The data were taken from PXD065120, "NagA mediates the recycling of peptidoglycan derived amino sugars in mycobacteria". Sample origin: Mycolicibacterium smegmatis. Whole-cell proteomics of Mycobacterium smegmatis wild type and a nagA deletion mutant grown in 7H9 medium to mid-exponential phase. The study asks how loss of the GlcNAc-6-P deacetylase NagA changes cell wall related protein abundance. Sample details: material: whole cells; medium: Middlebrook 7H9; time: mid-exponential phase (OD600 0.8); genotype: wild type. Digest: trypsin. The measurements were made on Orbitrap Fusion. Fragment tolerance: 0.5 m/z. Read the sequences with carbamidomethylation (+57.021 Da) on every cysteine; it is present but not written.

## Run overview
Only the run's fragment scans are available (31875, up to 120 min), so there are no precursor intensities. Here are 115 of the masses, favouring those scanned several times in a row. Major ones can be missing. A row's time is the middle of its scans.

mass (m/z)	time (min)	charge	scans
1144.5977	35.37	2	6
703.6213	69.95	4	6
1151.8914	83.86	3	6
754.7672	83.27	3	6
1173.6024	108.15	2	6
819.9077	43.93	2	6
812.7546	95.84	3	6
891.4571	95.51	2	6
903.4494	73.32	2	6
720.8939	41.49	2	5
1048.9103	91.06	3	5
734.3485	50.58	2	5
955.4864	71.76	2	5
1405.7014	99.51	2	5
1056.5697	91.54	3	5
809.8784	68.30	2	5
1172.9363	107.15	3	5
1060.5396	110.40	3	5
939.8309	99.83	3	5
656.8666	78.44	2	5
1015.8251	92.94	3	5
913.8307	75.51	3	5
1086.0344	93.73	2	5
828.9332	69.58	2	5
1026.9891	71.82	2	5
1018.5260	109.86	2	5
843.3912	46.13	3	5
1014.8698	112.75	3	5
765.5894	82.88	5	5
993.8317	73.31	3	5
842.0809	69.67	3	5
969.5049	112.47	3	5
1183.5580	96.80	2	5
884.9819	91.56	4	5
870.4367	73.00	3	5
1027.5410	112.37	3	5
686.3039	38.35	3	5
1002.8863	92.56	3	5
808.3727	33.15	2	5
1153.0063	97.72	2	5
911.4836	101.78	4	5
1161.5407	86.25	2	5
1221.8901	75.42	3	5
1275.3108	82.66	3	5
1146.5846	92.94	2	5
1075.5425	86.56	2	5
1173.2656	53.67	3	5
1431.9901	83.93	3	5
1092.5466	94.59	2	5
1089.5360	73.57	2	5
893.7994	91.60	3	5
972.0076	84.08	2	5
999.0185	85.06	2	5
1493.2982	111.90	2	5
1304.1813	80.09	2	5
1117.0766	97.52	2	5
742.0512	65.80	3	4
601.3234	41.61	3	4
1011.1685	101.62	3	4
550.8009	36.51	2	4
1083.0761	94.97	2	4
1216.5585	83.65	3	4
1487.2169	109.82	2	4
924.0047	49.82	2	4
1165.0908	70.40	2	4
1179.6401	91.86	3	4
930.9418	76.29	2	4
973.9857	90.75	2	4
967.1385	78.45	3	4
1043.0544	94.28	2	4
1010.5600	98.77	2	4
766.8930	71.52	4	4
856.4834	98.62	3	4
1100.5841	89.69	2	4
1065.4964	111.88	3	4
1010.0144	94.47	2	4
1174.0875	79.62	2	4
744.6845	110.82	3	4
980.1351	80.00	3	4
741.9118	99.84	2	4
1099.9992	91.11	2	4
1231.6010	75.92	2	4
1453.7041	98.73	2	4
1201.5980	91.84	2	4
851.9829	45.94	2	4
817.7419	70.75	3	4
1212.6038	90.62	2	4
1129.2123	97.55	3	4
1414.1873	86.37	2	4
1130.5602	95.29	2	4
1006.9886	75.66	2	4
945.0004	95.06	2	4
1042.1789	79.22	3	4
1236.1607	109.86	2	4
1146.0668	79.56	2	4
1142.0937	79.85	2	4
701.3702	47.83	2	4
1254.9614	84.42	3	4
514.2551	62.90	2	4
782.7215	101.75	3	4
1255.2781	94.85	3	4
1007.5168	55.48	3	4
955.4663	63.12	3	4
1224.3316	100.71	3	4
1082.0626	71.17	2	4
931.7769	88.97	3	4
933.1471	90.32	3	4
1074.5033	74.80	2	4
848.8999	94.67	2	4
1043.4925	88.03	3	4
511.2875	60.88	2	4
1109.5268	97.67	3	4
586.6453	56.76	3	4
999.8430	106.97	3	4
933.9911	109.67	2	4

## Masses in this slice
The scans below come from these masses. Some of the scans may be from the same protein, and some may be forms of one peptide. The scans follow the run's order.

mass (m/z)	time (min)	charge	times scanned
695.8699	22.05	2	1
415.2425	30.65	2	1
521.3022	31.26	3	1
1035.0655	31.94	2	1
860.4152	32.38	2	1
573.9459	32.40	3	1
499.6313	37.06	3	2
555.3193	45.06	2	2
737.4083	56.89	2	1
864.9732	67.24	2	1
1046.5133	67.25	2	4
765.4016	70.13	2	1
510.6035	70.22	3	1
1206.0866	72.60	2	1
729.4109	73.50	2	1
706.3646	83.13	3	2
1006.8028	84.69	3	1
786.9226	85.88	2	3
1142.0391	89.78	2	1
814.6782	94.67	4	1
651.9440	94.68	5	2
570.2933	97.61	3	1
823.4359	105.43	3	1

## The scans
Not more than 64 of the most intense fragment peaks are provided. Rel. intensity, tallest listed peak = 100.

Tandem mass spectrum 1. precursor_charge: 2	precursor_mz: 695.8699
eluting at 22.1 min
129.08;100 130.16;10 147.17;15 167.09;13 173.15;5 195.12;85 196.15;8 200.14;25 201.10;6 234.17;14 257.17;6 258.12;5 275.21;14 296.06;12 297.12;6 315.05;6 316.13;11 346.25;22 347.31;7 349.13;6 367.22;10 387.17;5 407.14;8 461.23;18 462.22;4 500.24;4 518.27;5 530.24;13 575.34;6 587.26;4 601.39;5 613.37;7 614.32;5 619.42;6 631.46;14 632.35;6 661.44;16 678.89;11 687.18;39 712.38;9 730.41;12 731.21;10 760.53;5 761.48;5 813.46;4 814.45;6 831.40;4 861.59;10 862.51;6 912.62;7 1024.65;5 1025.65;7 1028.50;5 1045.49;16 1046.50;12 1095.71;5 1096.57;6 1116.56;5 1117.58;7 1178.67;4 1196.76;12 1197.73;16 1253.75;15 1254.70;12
Top hit: HGTAYTVTVDAKK, probability 99%
From: Riboflavin biosynthesis protein RibBA (ribAB, I7GAE8)
Fragment ions: 129.08 y1-H2O | 195.12 b2 | 687.18 precursor-H2O²⁺ | 346.25 y3 | 461.23 y4 | 1045.49 b10 | 661.44 y6 | 1253.75 y12 | 147.17 y1 | 631.46 b6 | 275.21 y2 | 530.24 b5 | 167.09 a2 | 1254.70 y12 M+1 | 730.41 b7 | 296.06 b3 | 1046.50 b10 M+1 | 1196.76 y11 | 316.13 b6²⁺ | 861.59 y8 | 367.22 b4 | 712.38 b7-H2O | 613.37 b6-H2O | 912.62 b9-H2O | 814.45 b8-NH3 | 862.51 y8 M+1 | 349.13 b4-H2O | 632.35 b6 M+1 | 257.17 y2-H2O | 1095.71 y10 | 1028.50 b10-NH3 | 760.53 y7 | 1024.65 y9 | 1116.56 b11 | 831.40 b8 | 462.22 y4 M+1 | 1178.67 y11-H2O | 813.46 b8-H2O

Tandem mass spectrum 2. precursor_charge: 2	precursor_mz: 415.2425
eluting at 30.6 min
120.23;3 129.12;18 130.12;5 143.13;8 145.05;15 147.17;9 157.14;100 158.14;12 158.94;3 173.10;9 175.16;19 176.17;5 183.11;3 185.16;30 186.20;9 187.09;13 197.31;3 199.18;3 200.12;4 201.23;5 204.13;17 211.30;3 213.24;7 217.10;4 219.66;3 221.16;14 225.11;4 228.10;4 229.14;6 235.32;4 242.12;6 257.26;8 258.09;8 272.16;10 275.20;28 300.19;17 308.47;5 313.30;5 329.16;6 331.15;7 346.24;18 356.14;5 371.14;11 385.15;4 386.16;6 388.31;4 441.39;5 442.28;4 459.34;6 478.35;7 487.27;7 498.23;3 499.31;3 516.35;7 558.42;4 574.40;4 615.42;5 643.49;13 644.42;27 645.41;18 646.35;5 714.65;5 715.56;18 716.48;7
Top hit: AIADIAAGK, probability 99%
From: Riboflavin biosynthesis protein RibBA (ribAB, I7GAE8)
Fragment ions: 157.14 a2 | 185.16 b2 | 275.20 y3 | 645.41 y7 | 129.12 y1-H2O | 346.24 y4 | 204.13 y2 | 187.09 y2-NH3 | 371.14 b4 | 147.17 y1 | 257.26 y3-H2O | 459.34 y5 | 646.35 y7 M+1 | 574.40 y6

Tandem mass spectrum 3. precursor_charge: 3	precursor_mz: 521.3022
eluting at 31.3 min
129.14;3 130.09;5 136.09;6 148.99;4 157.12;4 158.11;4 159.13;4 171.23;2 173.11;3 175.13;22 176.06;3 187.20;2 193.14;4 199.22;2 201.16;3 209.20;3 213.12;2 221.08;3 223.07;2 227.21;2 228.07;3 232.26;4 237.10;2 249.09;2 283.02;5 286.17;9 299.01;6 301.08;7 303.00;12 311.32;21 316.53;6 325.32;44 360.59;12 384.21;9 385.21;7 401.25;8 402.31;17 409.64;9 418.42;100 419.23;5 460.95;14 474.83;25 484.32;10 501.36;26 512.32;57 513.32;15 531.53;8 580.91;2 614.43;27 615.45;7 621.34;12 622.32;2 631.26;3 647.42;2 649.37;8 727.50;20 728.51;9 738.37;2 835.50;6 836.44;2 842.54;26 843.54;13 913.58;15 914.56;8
Top hit: HIERIAEARIPTR, probability 90%
From: Riboflavin biosynthesis protein RibBA (ribAB, I7GAE8)
Fragment ions: 325.32 b5²⁺ | 842.54 y7 | 175.13 y1 | 913.58 y8 | 460.95 b8²⁺ | 843.54 y7 M+1 | 621.34 a5 | 360.59 b6²⁺ | 649.37 b5 | 914.56 y8 M+1 | 158.11 y1-NH3 | 157.12 y1-H2O | 187.20 y3²⁺

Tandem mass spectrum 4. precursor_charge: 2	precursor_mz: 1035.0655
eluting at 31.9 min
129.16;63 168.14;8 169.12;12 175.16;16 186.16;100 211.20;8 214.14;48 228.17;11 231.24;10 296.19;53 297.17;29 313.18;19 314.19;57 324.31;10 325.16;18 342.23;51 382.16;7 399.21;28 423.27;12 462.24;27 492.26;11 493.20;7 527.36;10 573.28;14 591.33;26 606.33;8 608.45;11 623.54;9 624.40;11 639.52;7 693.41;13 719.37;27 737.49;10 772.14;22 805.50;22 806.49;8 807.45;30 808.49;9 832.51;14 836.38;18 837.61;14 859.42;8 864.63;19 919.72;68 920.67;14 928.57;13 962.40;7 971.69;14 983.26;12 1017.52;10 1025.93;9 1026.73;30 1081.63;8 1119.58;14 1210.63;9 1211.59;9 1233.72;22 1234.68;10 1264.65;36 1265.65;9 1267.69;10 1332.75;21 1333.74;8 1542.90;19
Top hit: NVQGKPIVNSISLKEGEEK, probability 99%
From: Methionine synthase (metH, A0QZX6)
Fragment ions: 186.16 a2 | 919.72 y17-H2O²⁺ or y8 | 129.16 y1-H2O | 314.19 a3 | 342.23 b3 | 214.14 b2 | 399.21 b4 | 462.24 y4 | 719.37 y6 | 591.33 y5 | 1233.72 y11 | 772.14 y14²⁺ | 1332.75 y12 | 1542.90 y14 | 864.63 y16²⁺ | 325.16 b3-NH3 | 832.51 y7 | 1119.58 y10 | 573.28 y5-H2O | 928.57 y17²⁺ | 624.40 b6 | 324.31 b3-H2O | 527.36 b5 | 1234.68 y11 M+1 | 737.49 b7 | 1025.93 precursor-H2O²⁺ | 606.33 b6-H2O | 962.40 b18²⁺ | 382.16 b4-NH3

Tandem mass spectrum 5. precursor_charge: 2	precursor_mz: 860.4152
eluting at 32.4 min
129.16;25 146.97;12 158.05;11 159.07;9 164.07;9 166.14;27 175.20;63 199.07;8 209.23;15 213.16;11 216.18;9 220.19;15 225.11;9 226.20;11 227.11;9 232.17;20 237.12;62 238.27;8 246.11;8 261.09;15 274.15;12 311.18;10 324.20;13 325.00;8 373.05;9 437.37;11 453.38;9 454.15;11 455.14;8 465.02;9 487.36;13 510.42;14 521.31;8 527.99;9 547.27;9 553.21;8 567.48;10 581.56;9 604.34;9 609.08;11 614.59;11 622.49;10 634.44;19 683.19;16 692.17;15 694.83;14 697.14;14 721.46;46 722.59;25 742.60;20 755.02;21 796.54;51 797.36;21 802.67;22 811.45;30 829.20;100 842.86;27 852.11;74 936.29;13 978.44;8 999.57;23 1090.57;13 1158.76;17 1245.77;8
Top hit: VHSECLTGDVFGSRR, probability 99%
From: Riboflavin biosynthesis protein RibBA (ribAB, I7GAE8)
Fragment ions: 175.20 y1 | 237.12 b2 | 721.46 y6 | 722.59 y6 M+1 | 999.57 b9 | 742.60 y13²⁺ | 634.44 y11²⁺ | 209.23 a2 | 324.20 b3 | 1090.57 y10-NH3 | 158.05 y1-NH3 | 622.49 y5 | 453.38 b4 | 604.34 y5-H2O | 1245.77 b11

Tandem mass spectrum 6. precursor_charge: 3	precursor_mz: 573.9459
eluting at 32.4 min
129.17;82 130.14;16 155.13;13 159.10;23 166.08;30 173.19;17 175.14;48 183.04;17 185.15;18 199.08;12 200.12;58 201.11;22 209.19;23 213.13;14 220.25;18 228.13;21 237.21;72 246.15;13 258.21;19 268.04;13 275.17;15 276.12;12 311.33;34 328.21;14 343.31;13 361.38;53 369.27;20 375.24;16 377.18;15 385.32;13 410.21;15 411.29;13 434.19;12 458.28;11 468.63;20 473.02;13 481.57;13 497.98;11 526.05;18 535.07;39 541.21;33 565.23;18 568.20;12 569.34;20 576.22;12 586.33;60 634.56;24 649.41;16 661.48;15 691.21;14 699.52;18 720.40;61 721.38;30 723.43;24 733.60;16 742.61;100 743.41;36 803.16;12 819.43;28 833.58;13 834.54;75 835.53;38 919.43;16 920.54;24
Same neutral mass as scan 5, at another charge and at about the same time. The peaks in common include that scan's b2, y1, y11²⁺ and y13²⁺.
Top hit: VHSECLTGDVFGSRR, probability 99%
From: Riboflavin biosynthesis protein RibBA (ribAB, I7GAE8)
Fragment ions: 742.61 y13²⁺ | 237.21 b2 | 361.38 y6²⁺ | 175.14 y1 | 541.21 y14³⁺ | 166.08 y2²⁺ | 634.56 y11²⁺ | 209.19 a2 | 568.20 precursor-H2O³⁺ | 497.98 y9²⁺ | 458.28 y4-NH3

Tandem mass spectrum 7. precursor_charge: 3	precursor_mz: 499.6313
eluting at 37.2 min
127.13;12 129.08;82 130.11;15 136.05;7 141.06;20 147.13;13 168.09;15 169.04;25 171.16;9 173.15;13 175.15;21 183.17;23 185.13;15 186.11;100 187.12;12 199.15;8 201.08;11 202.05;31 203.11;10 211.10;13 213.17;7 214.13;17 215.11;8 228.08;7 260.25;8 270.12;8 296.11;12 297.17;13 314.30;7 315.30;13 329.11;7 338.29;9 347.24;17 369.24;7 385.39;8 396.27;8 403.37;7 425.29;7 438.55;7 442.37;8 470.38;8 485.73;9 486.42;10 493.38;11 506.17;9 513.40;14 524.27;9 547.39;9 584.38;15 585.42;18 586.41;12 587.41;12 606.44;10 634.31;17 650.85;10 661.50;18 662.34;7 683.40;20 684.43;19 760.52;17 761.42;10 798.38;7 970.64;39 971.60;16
Against scan 4, the neutral mass is about 572.24 Da lighter. The peaks in common include that scan's b2. Shifted by that mass: scan 4's y6 to 147.13 (y1 here), y7 to 260.25 (y2 here), y10 to 547.39 (y5 here), y11 to 661.50 (y6 here), y12 to 760.52 (y7 here).
Top hit: NVQGKPIVNSISLK, probability 99%
From: Methionine synthase (metH, A0QZX6)
Fragment ions: 186.11 a2 | 129.08 y1-H2O | 970.64 y9 | 661.50 y6 | 347.24 y3 | 760.52 y7 | 214.13 b2 | 971.60 y9 M+1 | 147.13 y1 | 606.44 b6-H2O | 761.42 y7 M+1 | 485.73 y9²⁺ | 547.39 y5 | 442.37 y4-H2O | 260.25 y2 | 662.34 y6 M+1 | 369.24 b7²⁺ | 314.30 a3

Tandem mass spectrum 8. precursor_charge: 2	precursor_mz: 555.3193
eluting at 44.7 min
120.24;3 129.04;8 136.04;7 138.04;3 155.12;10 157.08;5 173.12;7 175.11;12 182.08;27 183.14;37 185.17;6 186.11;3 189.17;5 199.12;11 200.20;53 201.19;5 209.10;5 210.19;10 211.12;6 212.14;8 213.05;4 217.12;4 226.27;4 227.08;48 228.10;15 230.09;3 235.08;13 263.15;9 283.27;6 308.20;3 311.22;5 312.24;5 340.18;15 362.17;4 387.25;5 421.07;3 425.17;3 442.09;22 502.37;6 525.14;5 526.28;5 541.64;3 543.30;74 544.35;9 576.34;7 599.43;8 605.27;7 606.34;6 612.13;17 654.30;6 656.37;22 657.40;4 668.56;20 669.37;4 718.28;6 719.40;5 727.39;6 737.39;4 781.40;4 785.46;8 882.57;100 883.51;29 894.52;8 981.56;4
Top hit: QVPEIPVATR, probability 99%
From: Methionine synthase (metH, A0QZX6)
Fragment ions: 882.57 y8 | 543.30 y5 | 200.20 a2 | 883.51 y8 M+1 | 656.37 y6 | 442.09 y8²⁺ | 228.10 b2 | 175.11 y1 | 210.19 b2-H2O | 544.35 y5 M+1 | 263.15 y5-H2O²⁺ | 785.46 y7 | 157.08 y1-H2O | 526.28 y5-NH3 | 981.56 y9 | 657.40 y6 M+1 | 308.20 b3-NH3

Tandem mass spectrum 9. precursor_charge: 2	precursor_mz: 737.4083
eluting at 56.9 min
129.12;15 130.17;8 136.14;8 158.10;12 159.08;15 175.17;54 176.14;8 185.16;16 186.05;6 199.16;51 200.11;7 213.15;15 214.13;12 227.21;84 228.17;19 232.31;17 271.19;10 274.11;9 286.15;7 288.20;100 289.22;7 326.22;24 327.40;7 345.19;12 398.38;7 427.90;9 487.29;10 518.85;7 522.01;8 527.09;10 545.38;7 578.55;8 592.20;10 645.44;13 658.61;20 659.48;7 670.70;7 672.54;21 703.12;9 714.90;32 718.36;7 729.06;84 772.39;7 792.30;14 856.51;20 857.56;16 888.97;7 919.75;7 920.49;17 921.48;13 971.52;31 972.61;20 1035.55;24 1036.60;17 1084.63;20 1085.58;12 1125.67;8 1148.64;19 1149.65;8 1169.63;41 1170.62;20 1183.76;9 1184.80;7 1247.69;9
Top hit: ILVIDGAM[Oxidation]GTAIQR, probability 99%
From: Methionine synthase (metH, A0QZX6)
Fragment ions: 227.21 b2 | 175.17 y1 | 199.16 a2 | 1035.55 y10 | 326.22 b3 | 1148.64 y11 | 1036.60 y10 M+1 | 920.49 y9 | 792.30 y7 | 645.44 y6 | 158.10 y1-NH3 | 487.29 y4 | 1247.69 y12 | 1149.65 y11 M+1 | 286.15 y2-NH3 | 398.38 y3-H2O

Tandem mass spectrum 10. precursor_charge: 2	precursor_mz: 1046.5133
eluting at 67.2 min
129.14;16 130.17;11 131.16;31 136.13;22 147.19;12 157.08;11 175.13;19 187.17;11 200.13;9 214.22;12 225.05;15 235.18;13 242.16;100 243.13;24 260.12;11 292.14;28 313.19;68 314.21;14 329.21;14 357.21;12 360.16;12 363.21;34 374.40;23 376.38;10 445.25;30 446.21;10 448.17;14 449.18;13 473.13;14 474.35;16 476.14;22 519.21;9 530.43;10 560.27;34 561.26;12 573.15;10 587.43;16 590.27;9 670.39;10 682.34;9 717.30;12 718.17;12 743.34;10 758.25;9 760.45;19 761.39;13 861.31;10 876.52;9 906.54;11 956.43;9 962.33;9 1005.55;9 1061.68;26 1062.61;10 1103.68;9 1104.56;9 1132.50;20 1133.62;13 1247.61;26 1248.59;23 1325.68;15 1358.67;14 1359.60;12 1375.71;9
Top hit: LQAYQLQDAGEDTVDANLK, probability 99%
From: Riboflavin biosynthesis protein RibBA (ribAB, I7GAE8)
Fragment ions: 242.16 b2 | 313.19 b3 | 560.27 y5 | 445.25 y4 | 1247.61 y12 | 1248.59 y12 M+1 | 136.13 Imm-Y | 476.14 b4 | 1132.50 y11 | 760.45 y7 | 129.14 y1-H2O | 225.05 b2-NH3 | 448.17 a4 | 1133.62 y11 M+1 | 357.21 y3-NH3 | 717.30 b6 | 147.19 y1 | 214.22 a2 | 561.26 y5 M+1 | 260.12 y2 | 446.21 y4 M+1 | 1375.71 y13

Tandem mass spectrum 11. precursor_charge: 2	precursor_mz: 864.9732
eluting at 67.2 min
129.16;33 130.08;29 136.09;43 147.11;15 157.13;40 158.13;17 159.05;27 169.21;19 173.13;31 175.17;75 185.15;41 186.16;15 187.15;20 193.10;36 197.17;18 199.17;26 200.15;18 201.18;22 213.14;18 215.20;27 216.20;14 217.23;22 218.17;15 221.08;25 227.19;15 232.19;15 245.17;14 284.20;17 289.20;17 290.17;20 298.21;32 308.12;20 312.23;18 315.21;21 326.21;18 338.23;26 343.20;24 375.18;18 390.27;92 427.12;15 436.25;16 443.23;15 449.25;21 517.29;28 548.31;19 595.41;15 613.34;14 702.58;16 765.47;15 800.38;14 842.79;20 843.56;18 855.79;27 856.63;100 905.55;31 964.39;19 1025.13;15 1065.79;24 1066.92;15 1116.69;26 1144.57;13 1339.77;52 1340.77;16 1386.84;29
Top hit: RWPVIISGTITDASGR, probability 90%
From: Methionine synthase (metH, A0QZX6)
Fragment ions: 390.27 y4 | 175.17 y1 | 1339.77 b12 | 157.13 y1-H2O | 129.16 a1 | 1386.84 y14 | 215.20 y2-NH3 | 159.05 Imm-W | 343.20 b2 | 315.21 a2 | 964.39 y10 | 326.21 b2-NH3 | 1340.77 b12 M+1 | 765.47 b6 | 232.19 y2

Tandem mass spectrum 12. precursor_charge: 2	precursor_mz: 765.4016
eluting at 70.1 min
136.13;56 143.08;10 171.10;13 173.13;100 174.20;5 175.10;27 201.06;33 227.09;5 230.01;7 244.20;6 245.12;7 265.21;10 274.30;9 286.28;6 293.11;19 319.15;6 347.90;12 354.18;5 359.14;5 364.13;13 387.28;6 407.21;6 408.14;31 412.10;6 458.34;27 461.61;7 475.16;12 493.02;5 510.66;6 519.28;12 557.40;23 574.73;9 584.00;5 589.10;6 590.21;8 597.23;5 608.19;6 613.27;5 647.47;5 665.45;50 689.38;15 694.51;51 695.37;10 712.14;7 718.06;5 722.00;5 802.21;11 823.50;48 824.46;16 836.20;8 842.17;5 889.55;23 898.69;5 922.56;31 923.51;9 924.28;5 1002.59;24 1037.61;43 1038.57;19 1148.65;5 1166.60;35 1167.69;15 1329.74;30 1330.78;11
Top hit: SIYEDVEHVALVR, probability 99%
From: Riboflavin biosynthesis protein RibBA (ribAB, I7GAE8)
Fragment ions: 173.13 a2 | 136.13 Imm-Y | 694.51 y6 | 665.45 y11²⁺ | 823.50 y7 | 1037.61 y9 | 1166.60 y10 | 201.06 b2 | 922.56 y8 | 1329.74 y11 | 458.34 y4 | 175.10 y1 | 557.40 y5 | 1038.57 y9 M+1 | 824.46 y7 M+1 | 689.38 b6-H2O | 1167.69 y10 M+1 | 364.13 b3 | 519.28 y9²⁺ | 347.90 y6²⁺ | 475.16 b4-H2O | 1330.78 y11 M+1 | 695.37 y6 M+1 | 274.30 y2 | 923.51 y8 M+1 | 590.21 b5-H2O | 387.28 y3 | 608.19 b5 | 584.00 y10²⁺ | 722.00 y12²⁺ | 1148.65 y10-H2O

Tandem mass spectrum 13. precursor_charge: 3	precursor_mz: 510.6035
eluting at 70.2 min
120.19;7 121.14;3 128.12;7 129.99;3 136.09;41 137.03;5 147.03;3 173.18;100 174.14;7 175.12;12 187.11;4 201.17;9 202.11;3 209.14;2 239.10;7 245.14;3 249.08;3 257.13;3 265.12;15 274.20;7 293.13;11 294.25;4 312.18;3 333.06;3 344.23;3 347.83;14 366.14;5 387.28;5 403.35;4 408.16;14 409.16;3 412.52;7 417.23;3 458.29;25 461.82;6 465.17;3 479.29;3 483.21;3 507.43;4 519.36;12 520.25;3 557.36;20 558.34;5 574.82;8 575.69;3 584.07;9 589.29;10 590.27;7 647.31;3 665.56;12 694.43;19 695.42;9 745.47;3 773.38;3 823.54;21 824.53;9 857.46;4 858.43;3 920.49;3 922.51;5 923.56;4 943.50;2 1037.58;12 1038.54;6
Same neutral mass as scan 12, at another charge and at about the same time. The peaks in common include that scan's y6, y6²⁺, y7, y8, y9, y9²⁺, y10²⁺ and y11²⁺.
Top hit: SIYEDVEHVALVR, probability 99%
From: Riboflavin biosynthesis protein RibBA (ribAB, I7GAE8)
Fragment ions: 173.18 a2 | 136.09 Imm-Y | 458.29 y4 | 823.54 y7 | 557.36 y5 | 694.43 y6 | 347.83 y6²⁺ | 665.56 y11²⁺ | 519.36 y9²⁺ | 175.12 y1 | 1037.58 y9 | 695.42 y6 M+1 | 824.53 y7 M+1 | 201.17 b2 | 584.07 y10²⁺ | 574.82 y10-H2O²⁺ | 274.20 y2 | 461.82 y8²⁺ | 1038.54 y9 M+1 | 558.34 y5 M+1 | 387.28 y3 | 922.51 y8 | 257.13 y2-NH3

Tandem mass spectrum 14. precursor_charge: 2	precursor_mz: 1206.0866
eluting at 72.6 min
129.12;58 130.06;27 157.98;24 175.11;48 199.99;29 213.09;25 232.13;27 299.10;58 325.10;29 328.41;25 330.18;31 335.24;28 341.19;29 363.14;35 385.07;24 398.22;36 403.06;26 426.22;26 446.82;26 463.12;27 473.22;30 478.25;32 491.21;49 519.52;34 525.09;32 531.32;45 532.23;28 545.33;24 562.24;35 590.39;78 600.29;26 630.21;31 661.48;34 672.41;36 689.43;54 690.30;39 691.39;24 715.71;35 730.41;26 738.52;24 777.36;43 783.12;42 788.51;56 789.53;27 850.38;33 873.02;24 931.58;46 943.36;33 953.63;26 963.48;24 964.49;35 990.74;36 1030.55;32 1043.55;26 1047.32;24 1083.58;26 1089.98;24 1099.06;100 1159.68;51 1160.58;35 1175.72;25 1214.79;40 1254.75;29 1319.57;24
Top hit: KYGAAVVVMAFDEQGQADNLER, probability 90%
From: Methionine synthase (metH, A0QZX6)
Fragment ions: 590.39 b6 | 788.51 b8 | 689.43 b7 | 1159.68 y10 | 491.21 b5 | 175.11 y1 | 531.32 y4 | 672.41 b7-NH3 | 1160.58 y10 M+1 | 661.48 a7 | 1030.55 y9 | 473.22 b5-H2O | 789.53 b8 M+1

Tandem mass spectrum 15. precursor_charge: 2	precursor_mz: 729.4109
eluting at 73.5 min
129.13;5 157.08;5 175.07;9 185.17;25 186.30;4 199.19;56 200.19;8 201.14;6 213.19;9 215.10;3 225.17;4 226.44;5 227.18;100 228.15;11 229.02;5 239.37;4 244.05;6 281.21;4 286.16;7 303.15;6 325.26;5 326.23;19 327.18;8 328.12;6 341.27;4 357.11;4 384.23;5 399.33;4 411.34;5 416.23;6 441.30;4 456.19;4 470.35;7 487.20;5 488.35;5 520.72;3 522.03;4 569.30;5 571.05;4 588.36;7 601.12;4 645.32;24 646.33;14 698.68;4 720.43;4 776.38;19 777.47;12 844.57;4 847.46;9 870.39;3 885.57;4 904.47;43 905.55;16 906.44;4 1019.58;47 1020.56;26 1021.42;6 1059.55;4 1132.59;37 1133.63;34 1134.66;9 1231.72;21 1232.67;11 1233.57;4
Relative to scan 9, this peptide measures about 15.99 Da lighter. The peaks in common include scan 9's b2, b3, y1, y4 and y6. Shifted by that mass: that scan's y7 to 776.38, y9 to 904.47, y10 to 1019.58, y11 to 1132.59, y12 to 1231.72.
Top hit: ILVIDGAMGTAIQR, probability 99%
From: Methionine synthase (metH, A0QZX6)
Fragment ions: 227.18 b2 | 199.19 a2 | 1019.58 y10 | 904.47 y9 | 1132.59 y11 | 1020.56 y10 M+1 | 645.32 y6 | 1231.72 y12 | 326.23 b3 | 776.38 y7 | 905.55 y9 M+1 | 777.47 y7 M+1 | 1232.67 y12 M+1 | 175.07 y1 | 847.46 y8 | 470.35 y4-NH3 | 588.36 y5 | 286.16 y2-NH3 | 303.15 y2 | 416.23 y3 | 157.08 y1-H2O | 487.20 y4 | 411.34 a4 | 399.33 y3-NH3 | 720.43 precursor-H2O²⁺ | 870.39 b9

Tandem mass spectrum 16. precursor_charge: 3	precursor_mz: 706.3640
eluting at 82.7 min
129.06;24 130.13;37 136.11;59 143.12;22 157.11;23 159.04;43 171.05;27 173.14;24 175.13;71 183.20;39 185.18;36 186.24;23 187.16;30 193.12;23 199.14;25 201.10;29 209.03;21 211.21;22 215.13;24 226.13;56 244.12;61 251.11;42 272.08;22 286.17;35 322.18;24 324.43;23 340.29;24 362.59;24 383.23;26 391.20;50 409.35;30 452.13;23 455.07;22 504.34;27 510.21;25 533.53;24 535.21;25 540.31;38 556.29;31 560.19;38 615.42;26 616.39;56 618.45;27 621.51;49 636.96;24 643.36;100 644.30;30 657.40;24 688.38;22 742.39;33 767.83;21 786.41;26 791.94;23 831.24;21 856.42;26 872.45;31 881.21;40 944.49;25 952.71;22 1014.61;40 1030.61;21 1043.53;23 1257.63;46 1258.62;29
Top hit: ENLPGVHISGGISNVSFSFR, probability 99%
From: Methionine synthase (metH, A0QZX6)
Fragment ions: 643.36 y5 | 175.13 y1 | 244.12 b2 | 226.13 b2-H2O | 1257.63 y12 | 881.21 y17²⁺ | 742.39 y6 | 556.29 y4 | 409.35 y3 | 644.30 y5 M+1 | 1258.62 y12 M+1 | 856.42 y7 | 322.18 y2 | 1043.53 b11-H2O | 157.11 y1-H2O | 688.38 b14²⁺

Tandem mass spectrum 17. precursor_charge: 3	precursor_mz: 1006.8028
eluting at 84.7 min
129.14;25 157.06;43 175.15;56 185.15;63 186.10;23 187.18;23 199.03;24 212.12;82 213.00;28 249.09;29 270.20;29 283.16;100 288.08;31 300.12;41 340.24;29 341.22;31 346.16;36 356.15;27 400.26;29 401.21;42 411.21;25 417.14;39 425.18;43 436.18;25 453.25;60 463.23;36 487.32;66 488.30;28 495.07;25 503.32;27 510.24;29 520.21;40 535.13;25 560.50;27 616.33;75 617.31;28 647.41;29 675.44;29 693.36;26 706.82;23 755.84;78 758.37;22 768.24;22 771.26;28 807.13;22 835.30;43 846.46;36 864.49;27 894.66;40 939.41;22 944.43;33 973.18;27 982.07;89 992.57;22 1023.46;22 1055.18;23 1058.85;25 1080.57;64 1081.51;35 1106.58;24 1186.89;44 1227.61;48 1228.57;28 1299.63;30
Top hit: IADTFVSCYPNAGLPNAFGEYDESPKR, probability 99%
From: Methionine synthase (metH, A0QZX6)
Fragment ions: 755.84 y13²⁺ or b14²⁺ | 616.33 y5 | 487.32 y4 | 1080.57 y9 | 185.15 b2 | 175.15 y1 | 1227.61 y10 | 1186.89 y21²⁺ | 157.06 y1-H2O or a2 | 401.21 b4 | 300.12 b3 | 1081.51 y9 M+1 | 647.41 b6 | 400.26 y3 | 617.31 y5 M+1 | 488.30 y4 M+1 | 1228.57 y10 M+1 | 706.82 y12²⁺ | 1023.46 y8

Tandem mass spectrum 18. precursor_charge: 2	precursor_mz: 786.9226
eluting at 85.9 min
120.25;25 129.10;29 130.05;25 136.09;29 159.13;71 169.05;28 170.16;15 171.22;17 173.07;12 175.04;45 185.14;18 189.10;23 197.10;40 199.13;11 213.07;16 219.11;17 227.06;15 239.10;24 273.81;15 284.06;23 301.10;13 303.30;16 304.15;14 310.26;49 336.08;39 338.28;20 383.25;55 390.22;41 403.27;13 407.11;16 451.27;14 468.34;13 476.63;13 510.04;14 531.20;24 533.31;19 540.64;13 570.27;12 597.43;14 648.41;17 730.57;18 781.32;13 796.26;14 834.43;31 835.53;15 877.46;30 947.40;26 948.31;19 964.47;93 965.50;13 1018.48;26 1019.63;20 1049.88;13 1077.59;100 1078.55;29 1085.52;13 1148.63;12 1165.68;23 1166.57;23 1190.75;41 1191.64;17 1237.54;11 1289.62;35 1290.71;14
Relative to scan 11, the neutral mass is about 156.10 Da lighter. Shared peaks include that scan's y1, y4 and y10.
Top hit: WPVIISGTITDASGR, probability 99%
From: Methionine synthase (metH, A0QZX6)
Fragment ions: 1077.59 y11 | 964.47 y10 | 383.25 b3 | 175.04 y1 | 1190.75 y12 | 390.22 y4 | 1289.62 y13 | 877.46 y9 | 1078.55 y11 M+1 | 947.40 y10-NH3 | 284.06 b2 | 1165.68 b11-H2O | 948.31 y10-NH3 M+1 | 1191.64 y12 M+1 | 1290.71 y13 M+1 | 468.34 a4 | 965.50 y10 M+1

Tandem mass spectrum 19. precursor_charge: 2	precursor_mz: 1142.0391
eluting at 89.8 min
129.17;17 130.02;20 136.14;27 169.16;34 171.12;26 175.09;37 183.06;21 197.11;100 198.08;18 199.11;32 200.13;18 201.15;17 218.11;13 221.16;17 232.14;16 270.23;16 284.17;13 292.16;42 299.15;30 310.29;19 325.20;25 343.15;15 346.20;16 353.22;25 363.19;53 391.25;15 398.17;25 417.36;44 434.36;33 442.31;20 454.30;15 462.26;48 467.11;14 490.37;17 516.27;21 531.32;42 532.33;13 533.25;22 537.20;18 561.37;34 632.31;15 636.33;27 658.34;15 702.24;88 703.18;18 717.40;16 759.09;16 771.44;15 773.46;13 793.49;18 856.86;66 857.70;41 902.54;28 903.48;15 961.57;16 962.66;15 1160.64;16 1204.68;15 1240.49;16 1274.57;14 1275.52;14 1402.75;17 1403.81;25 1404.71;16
Relative to scan 14, this peptide measures about 128.10 Da lighter. Shared peaks include scan 14's y1 and y4. Shifted by that mass: scan 14's b5 to 363.19 (b4 here), b6 to 462.26 (b5 here), b7 to 561.37 (b6 here), y9 to 902.54 (y8 here).
Top hit: YGAAVVVMAFDEQGQADNLER, probability 99%
From: Methionine synthase (metH, A0QZX6)
Fragment ions: 363.19 b4 | 462.26 b5 | 417.36 y3 | 531.32 y4 | 292.16 b3 | 175.09 y1 | 561.37 b6 | 434.36 a5 | 902.54 y8 | 533.25 a6 | 221.16 b2 | 717.40 y6 | 632.31 a7 | 903.48 y8 M+1 | 1274.57 y11 | 1275.52 y11 M+1 | 532.33 y4 M+1 | 773.46 b8-H2O

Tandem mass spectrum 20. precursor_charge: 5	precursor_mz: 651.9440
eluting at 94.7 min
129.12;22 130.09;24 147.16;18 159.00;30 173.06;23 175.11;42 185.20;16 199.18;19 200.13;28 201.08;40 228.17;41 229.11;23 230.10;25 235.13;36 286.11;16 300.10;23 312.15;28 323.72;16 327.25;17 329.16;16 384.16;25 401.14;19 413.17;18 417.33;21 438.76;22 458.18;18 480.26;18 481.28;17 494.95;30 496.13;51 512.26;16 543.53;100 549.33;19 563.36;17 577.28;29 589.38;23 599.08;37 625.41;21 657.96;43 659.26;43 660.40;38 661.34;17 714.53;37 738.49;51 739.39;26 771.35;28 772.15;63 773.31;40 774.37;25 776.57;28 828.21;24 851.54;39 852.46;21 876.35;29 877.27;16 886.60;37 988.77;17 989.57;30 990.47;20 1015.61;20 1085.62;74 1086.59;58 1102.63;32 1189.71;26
Top hit: FKDWPSDLVGNNDLLNLTQPHIIEAIHR, probability 99%
From: Methionine synthase (metH, A0QZX6)
Fragment ions: 543.53 y9²⁺ | 1085.62 y9 | 1086.59 y9 M+1 | 496.13 y4 | 738.49 y6 | 657.96 y11²⁺ | 175.11 y1 | 851.54 y7 | 714.53 y12²⁺ | 494.95 y8²⁺ | 989.57 b8 | 159.00 Imm-W | 577.28 b4 | 876.35 b7 | 312.15 y2 | 739.39 y6 M+1 | 828.21 y14²⁺ | 438.76 b7²⁺ | 852.46 y7 M+1 | 625.41 y5 | 990.47 b8 M+1 | 549.33 a4 | 877.27 b7 M+1

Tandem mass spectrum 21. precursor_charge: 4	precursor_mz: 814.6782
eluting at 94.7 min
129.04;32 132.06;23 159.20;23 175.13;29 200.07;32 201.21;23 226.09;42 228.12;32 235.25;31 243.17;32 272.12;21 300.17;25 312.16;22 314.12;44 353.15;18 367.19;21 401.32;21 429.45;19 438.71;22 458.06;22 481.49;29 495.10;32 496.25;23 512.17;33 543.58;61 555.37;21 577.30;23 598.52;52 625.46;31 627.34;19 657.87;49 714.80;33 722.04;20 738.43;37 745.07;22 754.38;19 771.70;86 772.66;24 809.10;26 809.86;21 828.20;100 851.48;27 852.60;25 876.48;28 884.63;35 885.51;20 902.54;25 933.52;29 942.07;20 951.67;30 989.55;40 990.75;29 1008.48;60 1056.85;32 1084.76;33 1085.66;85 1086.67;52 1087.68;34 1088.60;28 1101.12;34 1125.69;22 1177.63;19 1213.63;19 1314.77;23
Same neutral mass as scan 20, in a different charge state and at about the same time. The peaks in common include that scan's y2, y5, y6, y7, y9, y9²⁺, y11²⁺ and y14²⁺.
Top hit: FKDWPSDLVGNNDLLNLTQPHIIEAIHR, probability 99%
From: Methionine synthase (metH, A0QZX6)
Fragment ions: 828.20 y14²⁺ | 771.70 y13²⁺ | 1085.66 y9 | 543.58 y9²⁺ | 1086.67 y9 M+1 | 657.87 y11²⁺ | 989.55 b8 | 738.43 y6 | 884.63 y15²⁺ | 1084.76 y19²⁺ | 495.10 y8²⁺ or b8²⁺ | 625.46 y5 | 990.75 b8 M+1 | 175.13 y1 | 876.48 b7 | 851.48 y7 | 577.30 b4 | 1314.77 y11 | 159.20 Imm-W | 312.16 y2 | 745.07 b13²⁺ | 438.71 b7²⁺ | 942.07 y16²⁺ | 1213.63 y10

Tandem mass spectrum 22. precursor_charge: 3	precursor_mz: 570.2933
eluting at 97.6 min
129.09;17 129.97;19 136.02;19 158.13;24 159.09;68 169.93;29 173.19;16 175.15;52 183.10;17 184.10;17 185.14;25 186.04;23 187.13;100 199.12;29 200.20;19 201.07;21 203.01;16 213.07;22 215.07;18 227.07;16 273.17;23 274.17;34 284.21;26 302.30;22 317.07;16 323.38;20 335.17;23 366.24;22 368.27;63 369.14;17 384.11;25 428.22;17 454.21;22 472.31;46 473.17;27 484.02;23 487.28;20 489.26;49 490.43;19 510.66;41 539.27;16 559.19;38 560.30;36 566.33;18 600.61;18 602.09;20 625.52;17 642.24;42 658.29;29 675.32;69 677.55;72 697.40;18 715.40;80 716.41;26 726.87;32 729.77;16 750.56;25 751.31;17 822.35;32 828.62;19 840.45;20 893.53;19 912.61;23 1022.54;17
Top hit: TLSGQVTEAFWNSIR, probability 99%
From: Methionine synthase (metH, A0QZX6)
Fragment ions: 187.13 a2 | 675.32 y5 | 159.09 Imm-W | 175.15 y1 | 489.26 y4 | 274.17 a3 | 822.35 y6 | 658.29 y5-NH3 | 284.21 b3-H2O | 335.17 b7-H2O²⁺ | 302.30 b3 | 487.28 b5 | 490.43 y4 M+1 | 893.53 y7 | 215.07 b2 | 1022.54 y8

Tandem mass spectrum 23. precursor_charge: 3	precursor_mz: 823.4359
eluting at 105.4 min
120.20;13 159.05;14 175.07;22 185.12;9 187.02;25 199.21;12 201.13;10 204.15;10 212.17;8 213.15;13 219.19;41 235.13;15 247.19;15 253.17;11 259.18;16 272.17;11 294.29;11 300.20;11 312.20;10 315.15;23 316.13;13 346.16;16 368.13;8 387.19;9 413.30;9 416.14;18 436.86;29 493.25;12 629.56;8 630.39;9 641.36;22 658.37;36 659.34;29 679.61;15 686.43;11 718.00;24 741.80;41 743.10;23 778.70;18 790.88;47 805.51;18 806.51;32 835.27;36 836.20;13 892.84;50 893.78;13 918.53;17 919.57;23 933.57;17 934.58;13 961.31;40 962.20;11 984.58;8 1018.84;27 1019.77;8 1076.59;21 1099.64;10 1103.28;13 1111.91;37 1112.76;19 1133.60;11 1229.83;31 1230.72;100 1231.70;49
Top hit: VFADDHDLALISIADLIEWRR, probability 99%
From: Riboflavin biosynthesis protein RibBA (ribAB, I7GAE8)
Fragment ions: 892.84 y15²⁺ | 790.88 y20³⁺ | 219.19 a2 | 741.80 b14²⁺ or y19³⁺ | 961.31 y16²⁺ | 1111.91 y19²⁺ | 835.27 y14²⁺ | 436.86 y6²⁺ | 1018.84 y17²⁺ | 718.00 y18³⁺ | 743.10 y12²⁺ | 175.07 y1 | 778.70 y13²⁺ | 259.18 y3²⁺ | 247.19 b2 | 679.61 y17³⁺ | 159.05 Imm-W | 120.20 Imm-F | 686.43 y11²⁺ | 300.20 b3-H2O | 984.58 b9

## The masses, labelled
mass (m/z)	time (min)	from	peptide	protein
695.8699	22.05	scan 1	HGTAYTVTVDAKK	ribAB
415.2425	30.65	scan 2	AIADIAAGK	ribAB
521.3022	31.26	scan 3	HIERIAEARIPTR	ribAB
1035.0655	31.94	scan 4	NVQGKPIVNSISLKEGEEK	metH
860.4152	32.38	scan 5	VHSECLTGDVFGSRR	ribAB
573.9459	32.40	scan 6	VHSECLTGDVFGSRR	ribAB
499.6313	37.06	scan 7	NVQGKPIVNSISLK	metH
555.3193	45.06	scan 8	QVPEIPVATR	metH
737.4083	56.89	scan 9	ILVIDGAM[Oxidation]GTAIQR	metH
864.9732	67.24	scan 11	RWPVIISGTITDASGR	metH
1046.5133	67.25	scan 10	LQAYQLQDAGEDTVDANLK	ribAB
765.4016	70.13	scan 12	SIYEDVEHVALVR	ribAB
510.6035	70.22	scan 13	SIYEDVEHVALVR	ribAB
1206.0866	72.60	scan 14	KYGAAVVVMAFDEQGQADNLER	metH
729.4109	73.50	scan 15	ILVIDGAMGTAIQR	metH
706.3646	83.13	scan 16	ENLPGVHISGGISNVSFSFR	metH
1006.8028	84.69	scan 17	IADTFVSCYPNAGLPNAFGEYDESPKR	metH
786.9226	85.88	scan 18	WPVIISGTITDASGR	metH
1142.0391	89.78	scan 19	YGAAVVVMAFDEQGQADNLER	metH
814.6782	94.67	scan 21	FKDWPSDLVGNNDLLNLTQPHIIEAIHR	metH
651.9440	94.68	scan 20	FKDWPSDLVGNNDLLNLTQPHIIEAIHR	metH
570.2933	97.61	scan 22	TLSGQVTEAFWNSIR	metH
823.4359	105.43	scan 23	VFADDHDLALISIADLIEWRR	ribAB

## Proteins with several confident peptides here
- Scans 1, 2, 3, 5, 6, 10, 12, 13 and 23: 7 peptides of Riboflavin biosynthesis protein RibBA (ribAB, I7GAE8). These scans cover residues 10-18, 82-94, 183-203, 208-220, 231-243, 260-274 and 313-331 of its 439 residues.
- Scans 4, 7, 8, 9, 11, 14, 15, 16, 17, 18, 19, 20, 21 and 22: 12 peptides of Methionine synthase (metH, A0QZX6). These scans cover residues 29-42, 55-82, 217-247, 275-301, 343-352, 458-476, 486-507 and 562-581 of its 1246 residues.